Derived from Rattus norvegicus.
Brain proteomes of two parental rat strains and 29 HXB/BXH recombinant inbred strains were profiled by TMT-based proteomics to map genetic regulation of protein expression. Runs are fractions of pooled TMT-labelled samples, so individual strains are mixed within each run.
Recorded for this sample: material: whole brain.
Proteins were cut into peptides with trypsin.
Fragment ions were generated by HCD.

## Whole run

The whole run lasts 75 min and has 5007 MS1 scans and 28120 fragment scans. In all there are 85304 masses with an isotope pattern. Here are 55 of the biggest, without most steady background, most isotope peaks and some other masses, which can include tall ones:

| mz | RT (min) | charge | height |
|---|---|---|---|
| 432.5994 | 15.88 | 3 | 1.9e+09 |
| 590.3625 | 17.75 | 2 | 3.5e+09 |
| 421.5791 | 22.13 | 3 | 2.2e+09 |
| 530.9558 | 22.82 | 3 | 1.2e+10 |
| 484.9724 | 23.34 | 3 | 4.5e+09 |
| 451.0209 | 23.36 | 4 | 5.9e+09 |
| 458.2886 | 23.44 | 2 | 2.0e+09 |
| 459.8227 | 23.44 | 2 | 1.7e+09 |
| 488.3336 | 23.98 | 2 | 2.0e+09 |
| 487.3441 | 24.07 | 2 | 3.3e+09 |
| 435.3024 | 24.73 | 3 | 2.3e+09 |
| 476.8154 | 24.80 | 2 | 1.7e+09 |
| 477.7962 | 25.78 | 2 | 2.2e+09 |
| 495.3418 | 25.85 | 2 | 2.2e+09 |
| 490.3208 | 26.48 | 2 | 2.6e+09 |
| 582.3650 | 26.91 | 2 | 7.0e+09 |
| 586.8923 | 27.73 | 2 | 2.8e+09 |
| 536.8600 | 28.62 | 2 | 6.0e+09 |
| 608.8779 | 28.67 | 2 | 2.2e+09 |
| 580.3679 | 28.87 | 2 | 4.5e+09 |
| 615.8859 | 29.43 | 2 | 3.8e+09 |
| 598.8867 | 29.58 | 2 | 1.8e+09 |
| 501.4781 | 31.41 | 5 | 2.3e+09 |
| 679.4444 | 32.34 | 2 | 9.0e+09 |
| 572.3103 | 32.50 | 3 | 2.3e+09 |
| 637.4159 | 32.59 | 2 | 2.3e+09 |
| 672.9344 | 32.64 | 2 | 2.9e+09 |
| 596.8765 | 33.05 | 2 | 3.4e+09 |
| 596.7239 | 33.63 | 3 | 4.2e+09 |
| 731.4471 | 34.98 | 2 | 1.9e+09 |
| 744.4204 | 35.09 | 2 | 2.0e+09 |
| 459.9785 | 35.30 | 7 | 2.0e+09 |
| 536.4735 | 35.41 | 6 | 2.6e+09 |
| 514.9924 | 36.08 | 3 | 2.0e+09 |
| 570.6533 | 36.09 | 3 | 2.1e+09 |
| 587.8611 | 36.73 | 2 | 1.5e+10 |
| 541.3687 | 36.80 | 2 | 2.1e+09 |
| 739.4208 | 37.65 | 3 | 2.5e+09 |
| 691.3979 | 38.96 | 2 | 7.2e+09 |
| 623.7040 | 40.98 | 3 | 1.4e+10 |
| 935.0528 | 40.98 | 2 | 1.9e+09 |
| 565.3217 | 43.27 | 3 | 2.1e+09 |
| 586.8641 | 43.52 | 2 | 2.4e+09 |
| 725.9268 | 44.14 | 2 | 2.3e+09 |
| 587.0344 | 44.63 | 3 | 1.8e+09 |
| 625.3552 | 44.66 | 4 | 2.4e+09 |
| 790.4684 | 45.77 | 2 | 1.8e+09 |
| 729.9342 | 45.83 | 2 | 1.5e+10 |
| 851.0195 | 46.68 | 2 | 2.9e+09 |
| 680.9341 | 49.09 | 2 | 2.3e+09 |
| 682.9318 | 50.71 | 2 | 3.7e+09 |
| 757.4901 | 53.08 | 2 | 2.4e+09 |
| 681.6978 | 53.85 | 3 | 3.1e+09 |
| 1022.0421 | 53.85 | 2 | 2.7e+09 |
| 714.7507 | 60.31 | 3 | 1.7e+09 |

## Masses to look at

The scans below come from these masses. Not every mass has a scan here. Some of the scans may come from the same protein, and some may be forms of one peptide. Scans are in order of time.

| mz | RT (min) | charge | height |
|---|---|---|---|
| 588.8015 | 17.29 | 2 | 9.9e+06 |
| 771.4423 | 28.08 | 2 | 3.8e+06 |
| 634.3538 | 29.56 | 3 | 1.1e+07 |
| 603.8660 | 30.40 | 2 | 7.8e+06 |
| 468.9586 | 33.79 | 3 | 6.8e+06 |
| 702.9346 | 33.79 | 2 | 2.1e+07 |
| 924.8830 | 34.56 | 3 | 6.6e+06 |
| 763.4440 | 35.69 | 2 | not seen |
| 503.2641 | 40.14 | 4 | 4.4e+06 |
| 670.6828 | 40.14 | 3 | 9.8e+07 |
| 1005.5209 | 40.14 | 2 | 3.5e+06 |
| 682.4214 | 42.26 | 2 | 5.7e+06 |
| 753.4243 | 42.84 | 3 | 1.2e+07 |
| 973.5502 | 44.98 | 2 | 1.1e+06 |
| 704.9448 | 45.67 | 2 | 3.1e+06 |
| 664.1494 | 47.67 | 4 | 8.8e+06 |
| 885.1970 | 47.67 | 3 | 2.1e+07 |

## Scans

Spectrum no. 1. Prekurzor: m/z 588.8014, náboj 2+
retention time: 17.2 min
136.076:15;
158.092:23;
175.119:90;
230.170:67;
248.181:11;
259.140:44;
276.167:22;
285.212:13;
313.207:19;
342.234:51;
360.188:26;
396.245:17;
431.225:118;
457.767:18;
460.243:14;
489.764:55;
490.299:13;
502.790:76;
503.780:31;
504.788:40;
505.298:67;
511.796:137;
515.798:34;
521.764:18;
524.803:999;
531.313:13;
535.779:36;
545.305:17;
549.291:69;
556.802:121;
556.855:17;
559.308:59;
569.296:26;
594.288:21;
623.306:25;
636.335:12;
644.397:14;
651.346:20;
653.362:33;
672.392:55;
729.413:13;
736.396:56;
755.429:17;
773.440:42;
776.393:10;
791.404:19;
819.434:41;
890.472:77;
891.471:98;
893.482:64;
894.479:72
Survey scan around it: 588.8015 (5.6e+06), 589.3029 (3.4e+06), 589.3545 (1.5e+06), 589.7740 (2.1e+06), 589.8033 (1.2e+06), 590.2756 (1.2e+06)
Match: (+229.16)-M(+15.99)M(+15.99)YLTTR
Probability: 0.90
Other candidates: nothing close
Assignments: 175.119 -> y_1 | 276.167 -> y_2 | 490.299 -> y_4 | 653.362 -> y_5 | 158.092 -> y_1-NH3 | 259.140 -> y_2-NH3 | 360.188 -> y_3-NH3 | 636.335 -> y_5-NH3 | 736.396 -> y_6-CH4SO | 460.243 -> b_2-CH4SO | 623.306 -> b_3-CH4SO | 556.802 -> parent-CH4SO 2+ | 136.076 -> immonium Y | 230.170 -> whole tag

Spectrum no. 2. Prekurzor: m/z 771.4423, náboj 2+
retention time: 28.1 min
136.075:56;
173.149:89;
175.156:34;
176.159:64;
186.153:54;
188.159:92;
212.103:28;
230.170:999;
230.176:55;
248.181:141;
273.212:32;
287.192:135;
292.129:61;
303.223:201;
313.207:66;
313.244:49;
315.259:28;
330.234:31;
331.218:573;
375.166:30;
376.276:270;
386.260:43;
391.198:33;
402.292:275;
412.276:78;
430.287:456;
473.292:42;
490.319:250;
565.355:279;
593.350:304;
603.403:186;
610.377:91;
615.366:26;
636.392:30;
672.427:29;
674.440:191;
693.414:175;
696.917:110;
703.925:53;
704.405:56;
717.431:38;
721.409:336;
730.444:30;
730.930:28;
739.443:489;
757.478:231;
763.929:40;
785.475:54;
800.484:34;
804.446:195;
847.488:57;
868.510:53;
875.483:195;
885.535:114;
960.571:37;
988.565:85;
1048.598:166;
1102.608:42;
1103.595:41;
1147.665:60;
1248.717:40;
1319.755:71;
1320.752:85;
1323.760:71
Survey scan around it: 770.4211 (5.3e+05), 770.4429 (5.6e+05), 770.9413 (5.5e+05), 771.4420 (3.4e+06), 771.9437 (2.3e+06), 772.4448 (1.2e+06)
Match: (+229.16)-TVYQM(+15.99)ALNK(+229.16)
Probability: 0.99
Other candidates: nothing close
Assignments: 376.276 -> y_1 | 490.319 -> y_2 | 603.403 -> y_3 | 674.440 -> y_4 | 331.218 -> b_1 | 430.287 -> b_2 | 593.350 -> b_3 | 721.409 -> b_4 | 473.292 -> y_2-NH3 | 757.478 -> y_5-CH4SO | 804.446 -> y_5-NH3 | 885.535 -> y_6-CH4SO | 1048.598 -> y_7-CH4SO | 1147.665 -> y_8-CH4SO | 412.276 -> b_2-H2O | 875.483 -> b_6-CH4SO | 988.565 -> b_7-CH4SO | 1102.608 -> b_8-CH4SO | 303.223 -> a_1 | 402.292 -> a_2 | 565.355 -> a_3 | 693.414 -> a_4 | 739.443 -> parent-CH4SO 2+ | 292.129 -> int(YQ) | 391.198 -> int(VYQ) | 136.075 -> immonium Y | 230.170 -> whole tag

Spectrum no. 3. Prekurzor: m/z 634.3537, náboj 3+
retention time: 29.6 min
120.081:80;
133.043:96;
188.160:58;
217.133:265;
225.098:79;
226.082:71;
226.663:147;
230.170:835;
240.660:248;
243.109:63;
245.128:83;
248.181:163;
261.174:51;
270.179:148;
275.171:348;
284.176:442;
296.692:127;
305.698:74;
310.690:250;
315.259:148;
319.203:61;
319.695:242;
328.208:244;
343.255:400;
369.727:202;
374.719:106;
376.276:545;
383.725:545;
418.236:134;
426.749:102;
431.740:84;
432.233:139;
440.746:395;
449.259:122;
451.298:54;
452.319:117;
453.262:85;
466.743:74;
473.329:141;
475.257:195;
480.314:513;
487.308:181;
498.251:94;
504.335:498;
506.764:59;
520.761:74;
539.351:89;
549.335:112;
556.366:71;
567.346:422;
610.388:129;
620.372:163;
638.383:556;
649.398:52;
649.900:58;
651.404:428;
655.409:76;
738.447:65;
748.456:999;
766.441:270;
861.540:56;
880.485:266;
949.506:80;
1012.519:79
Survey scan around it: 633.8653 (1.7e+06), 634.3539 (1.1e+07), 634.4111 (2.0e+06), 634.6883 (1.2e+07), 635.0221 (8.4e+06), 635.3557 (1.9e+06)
Match: (+229.16)-LHSAQNC(+57.02)LPFQK(+229.16)
Probability: 0.99
Other candidates: nothing close
Assignments: 376.276 -> y_1 | 504.335 -> y_2 | 651.404 -> y_3 | 748.456 -> y_4 | 861.540 -> y_5 | 343.255 -> b_1 | 480.314 -> b_2 | 240.660 -> b_2 2+ | 567.346 -> b_3 | 284.176 -> b_3 2+ | 638.383 -> b_4 | 319.695 -> b_4 2+ | 766.441 -> b_5 | 383.725 -> b_5 2+ | 880.485 -> b_6 | 440.746 -> b_6 2+ | 520.761 -> b_7 2+ | 487.308 -> y_2-NH3 | 549.335 -> b_3-H2O | 275.171 -> b_3-H2O 2+ | 620.372 -> b_4-H2O | 310.690 -> b_4-H2O 2+ | 374.719 -> b_5-H2O 2+ | 431.740 -> b_6-H2O 2+ | 432.233 -> b_6-NH3 2+ | 315.259 -> a_1 | 452.319 -> a_2 | 539.351 -> a_3 | 610.388 -> a_4 | 738.447 -> a_5 | 217.133 -> int(PF-CO) | 225.098 -> int(HS) | 243.109 -> int(QN) | 245.128 -> int(PF) | 120.081 -> immonium F | 133.043 -> immonium C(cam) | 230.170 -> whole tag

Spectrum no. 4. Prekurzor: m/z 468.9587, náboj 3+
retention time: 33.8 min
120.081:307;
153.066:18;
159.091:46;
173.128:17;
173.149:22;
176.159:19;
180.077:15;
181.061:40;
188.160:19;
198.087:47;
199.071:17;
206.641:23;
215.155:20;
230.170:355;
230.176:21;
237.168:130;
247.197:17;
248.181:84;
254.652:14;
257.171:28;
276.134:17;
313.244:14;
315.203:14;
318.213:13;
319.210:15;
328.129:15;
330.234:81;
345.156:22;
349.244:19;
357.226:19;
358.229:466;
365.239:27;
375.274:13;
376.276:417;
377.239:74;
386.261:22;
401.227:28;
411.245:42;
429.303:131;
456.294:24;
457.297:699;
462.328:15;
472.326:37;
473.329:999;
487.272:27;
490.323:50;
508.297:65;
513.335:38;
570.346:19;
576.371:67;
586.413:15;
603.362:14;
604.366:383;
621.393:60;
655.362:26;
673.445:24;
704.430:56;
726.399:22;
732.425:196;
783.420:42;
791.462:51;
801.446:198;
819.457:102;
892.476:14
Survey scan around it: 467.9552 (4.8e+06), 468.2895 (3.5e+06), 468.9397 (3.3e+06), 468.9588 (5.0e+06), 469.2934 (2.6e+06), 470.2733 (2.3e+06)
Match: (+229.16)-QVFQSLPK(+229.16)
Probability: 0.99
Other candidates: nothing close
Assignments: 376.276 -> y_1 | 473.329 -> y_2 | 237.168 -> y_2 2+ | 586.413 -> y_3 | 673.445 -> y_4 | 358.229 -> b_1 | 457.297 -> b_2 | 604.366 -> b_3 | 732.425 -> b_4 | 819.457 -> b_5 | 801.446 -> b_5-H2O | 330.234 -> a_1 | 429.303 -> a_2 | 576.371 -> a_3 | 704.430 -> a_4 | 791.462 -> a_5 | 276.134 -> int(FQ) | 120.081 -> immonium F | 230.170 -> whole tag

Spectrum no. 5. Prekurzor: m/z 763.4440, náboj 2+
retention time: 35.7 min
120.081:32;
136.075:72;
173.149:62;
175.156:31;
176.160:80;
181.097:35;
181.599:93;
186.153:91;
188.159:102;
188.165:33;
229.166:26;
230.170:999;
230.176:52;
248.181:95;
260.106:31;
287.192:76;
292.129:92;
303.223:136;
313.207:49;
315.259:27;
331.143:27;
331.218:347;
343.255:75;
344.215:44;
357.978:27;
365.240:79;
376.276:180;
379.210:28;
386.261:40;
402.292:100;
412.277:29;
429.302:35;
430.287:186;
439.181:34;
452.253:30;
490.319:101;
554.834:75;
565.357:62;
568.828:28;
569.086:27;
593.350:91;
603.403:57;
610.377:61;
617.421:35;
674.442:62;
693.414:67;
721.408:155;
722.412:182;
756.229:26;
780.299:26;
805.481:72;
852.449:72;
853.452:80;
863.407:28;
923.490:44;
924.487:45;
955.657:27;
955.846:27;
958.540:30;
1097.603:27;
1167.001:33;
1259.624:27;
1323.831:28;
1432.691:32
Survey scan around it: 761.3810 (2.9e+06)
Relative to scan 2, the neutral mass is about 16.00 Da lighter. The peaks in common include that scan's b_1, b_2, b_3, b_4, y_1, y_2, y_3 and y_4.
Match: (+229.16)-TVYQMALNK(+229.16)
Probability: 0.99
Other candidates: nothing close
Assignments: 376.276 -> y_1 | 490.319 -> y_2 | 603.403 -> y_3 | 674.442 -> y_4 | 805.481 -> y_5 | 331.218 -> b_1 | 430.287 -> b_2 | 593.350 -> b_3 | 721.408 -> b_4 | 852.449 -> b_5 | 923.490 -> b_6 | 412.277 -> b_2-H2O | 303.223 -> a_1 | 402.292 -> a_2 | 565.357 -> a_3 | 693.414 -> a_4 | 331.143 -> int(QMA) | 136.075 -> immonium Y | 230.170 -> whole tag | 924.487 -> b_6 13C

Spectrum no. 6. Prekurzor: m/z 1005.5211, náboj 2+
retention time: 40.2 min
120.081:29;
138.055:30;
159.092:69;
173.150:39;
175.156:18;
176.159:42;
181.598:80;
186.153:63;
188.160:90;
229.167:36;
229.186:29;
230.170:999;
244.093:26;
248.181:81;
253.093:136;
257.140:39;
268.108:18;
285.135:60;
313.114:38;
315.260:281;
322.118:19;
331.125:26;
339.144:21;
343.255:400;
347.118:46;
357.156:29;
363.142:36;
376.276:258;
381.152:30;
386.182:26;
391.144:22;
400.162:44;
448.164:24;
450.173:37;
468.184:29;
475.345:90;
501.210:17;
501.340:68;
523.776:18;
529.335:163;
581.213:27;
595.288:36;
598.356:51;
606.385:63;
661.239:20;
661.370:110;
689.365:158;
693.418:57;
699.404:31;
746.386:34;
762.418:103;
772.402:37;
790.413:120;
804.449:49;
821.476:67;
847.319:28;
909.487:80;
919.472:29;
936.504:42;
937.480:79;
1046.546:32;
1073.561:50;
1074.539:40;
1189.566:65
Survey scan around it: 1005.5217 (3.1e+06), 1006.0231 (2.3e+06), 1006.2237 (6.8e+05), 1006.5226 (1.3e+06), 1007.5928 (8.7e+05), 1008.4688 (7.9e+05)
Match: (+229.16)-LWC(+57.02)TFHDQSMVK(+229.16)
Probability: 0.99
Other candidates: nothing close
Assignments: 376.276 -> y_1 | 475.345 -> y_2 | 606.385 -> y_3 | 693.418 -> y_4 | 821.476 -> y_5 | 936.504 -> y_6 | 1073.561 -> y_7 | 343.255 -> b_1 | 529.335 -> b_2 | 689.365 -> b_3 | 790.413 -> b_4 | 937.480 -> b_5 | 1074.539 -> b_6 | 1189.566 -> b_7 | 595.288 -> b_7 2+ | 804.449 -> y_5-NH3 | 772.402 -> b_4-H2O | 919.472 -> b_5-H2O | 315.260 -> a_1 | 501.340 -> a_2 | 661.370 -> a_3 | 762.418 -> a_4 | 909.487 -> a_5 | 1046.546 -> a_6 | 244.093 -> int(DQ) | 253.093 -> int(HD) | 257.140 -> int(FH-CO) | 285.135 -> int(FH) | 313.114 -> int(DQS-H2O) | 331.125 -> int(DQS) | 347.118 -> int(WC(+57.02)) | 381.152 -> int(HDQ) | 386.182 -> int(TFH) | 400.162 -> int(FHD) | 448.164 -> int(WC(+57.02)T) | 468.184 -> int(HDQS) | 501.210 -> int(TFHD) | 120.081 -> immonium F | 159.092 -> immonium W | 230.170 -> whole tag

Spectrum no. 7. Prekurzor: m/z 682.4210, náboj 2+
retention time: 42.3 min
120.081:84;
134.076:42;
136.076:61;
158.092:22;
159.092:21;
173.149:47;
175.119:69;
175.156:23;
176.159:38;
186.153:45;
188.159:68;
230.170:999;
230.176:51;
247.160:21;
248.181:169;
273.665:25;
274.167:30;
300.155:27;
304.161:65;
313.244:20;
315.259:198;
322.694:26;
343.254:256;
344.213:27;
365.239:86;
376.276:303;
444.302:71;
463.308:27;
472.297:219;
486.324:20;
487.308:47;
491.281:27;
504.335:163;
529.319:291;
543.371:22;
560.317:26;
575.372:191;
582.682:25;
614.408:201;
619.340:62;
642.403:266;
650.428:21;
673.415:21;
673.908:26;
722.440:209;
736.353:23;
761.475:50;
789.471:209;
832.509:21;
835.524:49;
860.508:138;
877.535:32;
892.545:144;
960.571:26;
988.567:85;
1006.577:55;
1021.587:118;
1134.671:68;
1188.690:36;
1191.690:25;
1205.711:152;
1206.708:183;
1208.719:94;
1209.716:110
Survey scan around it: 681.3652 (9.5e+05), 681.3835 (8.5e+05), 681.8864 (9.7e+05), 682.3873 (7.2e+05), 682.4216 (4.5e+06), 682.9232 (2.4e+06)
Match: (+229.16)-LEGIFAQK(+229.16)
Probability: 0.99
Other candidates: nothing close
Assignments: 376.276 -> y_1 | 504.335 -> y_2 | 575.372 -> y_3 | 722.440 -> y_4 | 835.524 -> y_5 | 892.545 -> y_6 | 1021.587 -> y_7 | 343.254 -> b_1 | 472.297 -> b_2 | 529.319 -> b_3 | 642.403 -> b_4 | 789.471 -> b_5 | 860.508 -> b_6 | 988.567 -> b_7 | 486.324 -> y_2-H2O | 487.308 -> y_2-NH3 | 315.259 -> a_1 | 444.302 -> a_2 | 614.408 -> a_4 | 761.475 -> a_5 | 832.509 -> a_6 | 960.571 -> a_7 | 673.415 -> parent-H2O 2+ | 673.908 -> parent-NH3 2+ | 300.155 -> int(EGI) | 120.081 -> immonium F | 230.170 -> whole tag

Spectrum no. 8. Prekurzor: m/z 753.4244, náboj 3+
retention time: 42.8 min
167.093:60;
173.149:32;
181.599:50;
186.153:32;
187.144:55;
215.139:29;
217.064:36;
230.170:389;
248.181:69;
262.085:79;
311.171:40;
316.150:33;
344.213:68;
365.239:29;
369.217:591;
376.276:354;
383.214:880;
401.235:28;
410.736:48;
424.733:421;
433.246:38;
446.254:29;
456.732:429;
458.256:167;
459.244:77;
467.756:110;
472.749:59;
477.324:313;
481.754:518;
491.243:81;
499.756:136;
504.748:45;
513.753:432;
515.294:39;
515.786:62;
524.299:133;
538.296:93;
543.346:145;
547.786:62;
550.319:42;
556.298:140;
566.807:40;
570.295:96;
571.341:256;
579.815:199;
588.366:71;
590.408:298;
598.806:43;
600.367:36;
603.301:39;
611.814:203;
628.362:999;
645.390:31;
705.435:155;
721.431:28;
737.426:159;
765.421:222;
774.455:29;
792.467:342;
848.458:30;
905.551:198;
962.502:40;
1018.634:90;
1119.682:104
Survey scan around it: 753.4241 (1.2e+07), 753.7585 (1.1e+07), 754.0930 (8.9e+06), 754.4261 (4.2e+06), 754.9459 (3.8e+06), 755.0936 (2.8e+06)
Match: (+229.16)-NGGLGHM(+15.99)NITLLSDLTK(+229.16)
Probability: 0.99
Other candidates: nothing close
Assignments: 376.276 -> y_1 | 477.324 -> y_2 | 590.408 -> y_3 | 705.435 -> y_4 | 792.467 -> y_5 | 905.551 -> y_6 | 1018.634 -> y_7 | 1119.682 -> y_8 | 344.213 -> b_1 | 401.235 -> b_2 | 458.256 -> b_3 | 571.341 -> b_4 | 628.362 -> b_5 | 765.421 -> b_6 | 383.214 -> b_6 2+ | 456.732 -> b_7 2+ | 513.753 -> b_8 2+ | 570.295 -> b_9 2+ | 774.455 -> y_5-H2O | 848.458 -> b_7-CH4SO | 962.502 -> b_8-CH4SO | 504.748 -> b_8-H2O 2+ | 611.814 -> b_10-H2O 2+ | 543.346 -> a_4 | 600.367 -> a_5 | 737.426 -> a_6 | 187.144 -> int(IT-CO) | 215.139 -> int(IT) | 262.085 -> int(M(+15.99)N) | 316.150 -> int(LSD) | 230.170 -> whole tag

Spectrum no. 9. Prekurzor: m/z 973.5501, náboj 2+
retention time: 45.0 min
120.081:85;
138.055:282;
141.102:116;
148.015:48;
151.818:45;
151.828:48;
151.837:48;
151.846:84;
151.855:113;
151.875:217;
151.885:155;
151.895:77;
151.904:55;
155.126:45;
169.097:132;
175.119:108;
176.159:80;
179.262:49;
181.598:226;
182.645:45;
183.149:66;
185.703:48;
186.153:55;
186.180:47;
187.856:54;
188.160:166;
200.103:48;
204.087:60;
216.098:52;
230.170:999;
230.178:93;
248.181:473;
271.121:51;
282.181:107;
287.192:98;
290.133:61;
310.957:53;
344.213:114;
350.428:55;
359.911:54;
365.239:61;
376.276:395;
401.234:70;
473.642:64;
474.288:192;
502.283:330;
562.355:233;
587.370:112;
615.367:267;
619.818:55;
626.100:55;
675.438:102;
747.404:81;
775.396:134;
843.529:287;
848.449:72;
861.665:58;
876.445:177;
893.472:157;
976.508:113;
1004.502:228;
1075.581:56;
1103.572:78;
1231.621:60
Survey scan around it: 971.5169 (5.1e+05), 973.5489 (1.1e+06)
Match: (+229.16)-GGGTLC(+57.02)TQVPALWK(+229.16)
Probability: 0.99
Other candidates: nothing close
Assignments: 376.276 -> y_1 | 562.355 -> y_2 | 675.438 -> y_3 | 843.529 -> y_5 | 287.192 -> b_1 | 344.213 -> b_2 | 401.234 -> b_3 | 502.283 -> b_4 | 615.367 -> b_5 | 775.396 -> b_6 | 876.445 -> b_7 | 1004.502 -> b_8 | 1103.572 -> b_9 | 474.288 -> a_4 | 587.370 -> a_5 | 747.404 -> a_6 | 848.449 -> a_7 | 976.508 -> a_8 | 1075.581 -> a_9 | 216.098 -> int(GGT) | 282.181 -> int(PAL) | 230.170 -> whole tag

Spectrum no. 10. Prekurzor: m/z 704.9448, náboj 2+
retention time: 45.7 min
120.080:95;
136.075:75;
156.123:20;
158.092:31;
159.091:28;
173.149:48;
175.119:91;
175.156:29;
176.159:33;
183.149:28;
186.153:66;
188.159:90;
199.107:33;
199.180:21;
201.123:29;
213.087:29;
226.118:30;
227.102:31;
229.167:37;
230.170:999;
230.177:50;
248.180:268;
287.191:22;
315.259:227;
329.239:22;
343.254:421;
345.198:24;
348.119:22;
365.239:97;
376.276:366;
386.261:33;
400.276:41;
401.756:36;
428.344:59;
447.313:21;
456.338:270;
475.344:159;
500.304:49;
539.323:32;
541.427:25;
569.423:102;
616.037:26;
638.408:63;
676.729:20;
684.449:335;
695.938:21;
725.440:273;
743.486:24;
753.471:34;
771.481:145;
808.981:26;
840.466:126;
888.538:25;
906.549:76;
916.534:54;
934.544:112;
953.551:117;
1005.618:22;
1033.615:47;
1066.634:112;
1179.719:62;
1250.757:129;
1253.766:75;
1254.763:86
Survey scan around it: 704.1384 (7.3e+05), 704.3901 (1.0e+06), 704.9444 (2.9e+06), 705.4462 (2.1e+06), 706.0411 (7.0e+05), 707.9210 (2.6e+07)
Match: (+229.16)-LLLDSYVK(+229.16)
Probability: 0.99
Other candidates: nothing close
Assignments: 376.276 -> y_1 | 475.344 -> y_2 | 638.408 -> y_3 | 725.440 -> y_4 | 840.466 -> y_5 | 953.551 -> y_6 | 1066.634 -> y_7 | 343.254 -> b_1 | 456.338 -> b_2 | 569.423 -> b_3 | 684.449 -> b_4 | 771.481 -> b_5 | 934.544 -> b_6 | 1033.615 -> b_7 | 753.471 -> b_5-H2O | 916.534 -> b_6-H2O | 315.259 -> a_1 | 428.344 -> a_2 | 541.427 -> a_3 | 743.486 -> a_5 | 906.549 -> a_6 | 1005.618 -> a_7 | 695.938 -> parent-H2O 2+ | 136.075 -> immonium Y | 230.170 -> whole tag

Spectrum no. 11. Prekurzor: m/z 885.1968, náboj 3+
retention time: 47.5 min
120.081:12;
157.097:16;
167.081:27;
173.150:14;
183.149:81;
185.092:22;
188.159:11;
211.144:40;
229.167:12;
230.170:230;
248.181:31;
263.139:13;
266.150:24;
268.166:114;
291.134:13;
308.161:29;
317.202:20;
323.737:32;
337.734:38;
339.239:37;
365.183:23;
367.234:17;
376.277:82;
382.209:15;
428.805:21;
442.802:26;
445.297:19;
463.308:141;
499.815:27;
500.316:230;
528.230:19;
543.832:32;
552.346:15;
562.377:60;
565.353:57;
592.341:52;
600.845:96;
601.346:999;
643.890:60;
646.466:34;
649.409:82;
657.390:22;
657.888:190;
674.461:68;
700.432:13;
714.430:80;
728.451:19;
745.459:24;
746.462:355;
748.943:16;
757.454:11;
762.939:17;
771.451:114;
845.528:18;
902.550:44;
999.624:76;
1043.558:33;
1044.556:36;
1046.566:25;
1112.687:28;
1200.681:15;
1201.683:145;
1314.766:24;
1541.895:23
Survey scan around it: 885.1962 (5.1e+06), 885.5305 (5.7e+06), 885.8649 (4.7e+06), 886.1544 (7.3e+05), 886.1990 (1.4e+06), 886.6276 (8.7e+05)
Match: (+229.16)-SK(+229.16)PLDSDILNPLGVPSVSK(+229.16)
Probability: 0.99
Other candidates: nothing close
Assignments: 376.277 -> y_1 | 463.308 -> y_2 | 562.377 -> y_3 | 649.409 -> y_4 | 746.462 -> y_5 | 845.528 -> y_6 | 902.550 -> y_7 | 1112.687 -> y_9 | 317.202 -> b_1 | 674.461 -> b_2 | 337.734 -> b_2 2+ | 442.802 -> b_4 2+ | 999.624 -> b_5 | 500.316 -> b_5 2+ | 543.832 -> b_6 2+ | 1201.683 -> b_7 | 601.346 -> b_7 2+ | 1314.766 -> b_8 | 657.888 -> b_8 2+ | 714.430 -> b_9 2+ | 1541.895 -> b_10 | 771.451 -> b_10 2+ | 445.297 -> y_2-H2O | 728.451 -> y_5-H2O | 592.341 -> b_7-H2O 2+ | 762.939 -> b_10-NH3 2+ | 646.466 -> a_2 | 157.097 -> int(GV) | 167.081 -> int(PS-H2O) | 183.149 -> int(PL-CO) | 185.092 -> int(PS) | 211.144 -> int(PL) | 268.166 -> int(PLG) | 367.234 -> int(PLGV) | 382.209 -> int(NPLG) | 528.230 -> int(PLDSD) | 230.170 -> whole tag

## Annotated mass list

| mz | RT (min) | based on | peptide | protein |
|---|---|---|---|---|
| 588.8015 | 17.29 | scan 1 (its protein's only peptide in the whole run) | (+229.16)-M(+15.99)M(+15.99)YLTTR | Pals2 (rests on one peptide) |
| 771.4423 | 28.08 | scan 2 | (+229.16)-TVYQM(+15.99)ALNK(+229.16) | Shank1 |
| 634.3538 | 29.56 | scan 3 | (+229.16)-LHSAQNC(+57.02)LPFQK(+229.16) | Pik3r4 |
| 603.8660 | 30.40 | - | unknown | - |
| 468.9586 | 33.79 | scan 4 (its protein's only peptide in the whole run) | (+229.16)-QVFQSLPK(+229.16) | Dnajc19 (rests on one peptide) |
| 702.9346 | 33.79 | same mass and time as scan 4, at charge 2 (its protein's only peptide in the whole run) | (+229.16)-QVFQSLPK(+229.16) | Dnajc19 (rests on one peptide) |
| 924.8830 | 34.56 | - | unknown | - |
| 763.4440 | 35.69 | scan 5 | (+229.16)-TVYQMALNK(+229.16) | Shank1 |
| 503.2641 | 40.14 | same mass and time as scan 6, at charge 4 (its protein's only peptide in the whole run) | (+229.16)-LWC(+57.02)TFHDQSMVK(+229.16) | Akr1b1 (rests on one peptide) |
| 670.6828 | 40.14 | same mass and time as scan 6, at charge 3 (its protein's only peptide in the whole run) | (+229.16)-LWC(+57.02)TFHDQSMVK(+229.16) | Akr1b1 (rests on one peptide) |
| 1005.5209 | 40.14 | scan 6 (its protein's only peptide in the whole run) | (+229.16)-LWC(+57.02)TFHDQSMVK(+229.16) | Akr1b1 (rests on one peptide) |
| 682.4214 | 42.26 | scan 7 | (+229.16)-LEGIFAQK(+229.16) | Dnase2 |
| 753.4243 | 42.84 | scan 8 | (+229.16)-NGGLGHM(+15.99)NITLLSDLTK(+229.16) | Prdx3 |
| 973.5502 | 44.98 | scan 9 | (+229.16)-GGGTLC(+57.02)TQVPALWK(+229.16) | Dnase2 |
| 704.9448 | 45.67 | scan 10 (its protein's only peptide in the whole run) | (+229.16)-LLLDSYVK(+229.16) | Pak6 (rests on one peptide) |
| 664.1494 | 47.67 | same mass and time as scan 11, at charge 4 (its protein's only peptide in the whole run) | (+229.16)-SK(+229.16)PLDSDILNPLGVPSVSK(+229.16) | Camlg (rests on one peptide) |
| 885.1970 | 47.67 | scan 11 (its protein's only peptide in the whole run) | (+229.16)-SK(+229.16)PLDSDILNPLGVPSVSK(+229.16) | Camlg (rests on one peptide) |

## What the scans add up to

- Scans 7 and 9: 2 peptides of Deoxyribonuclease-2-alpha (Dnase2, Q9QZK8). These scans cover residues 189-196 and 325-338 of its 350 residues.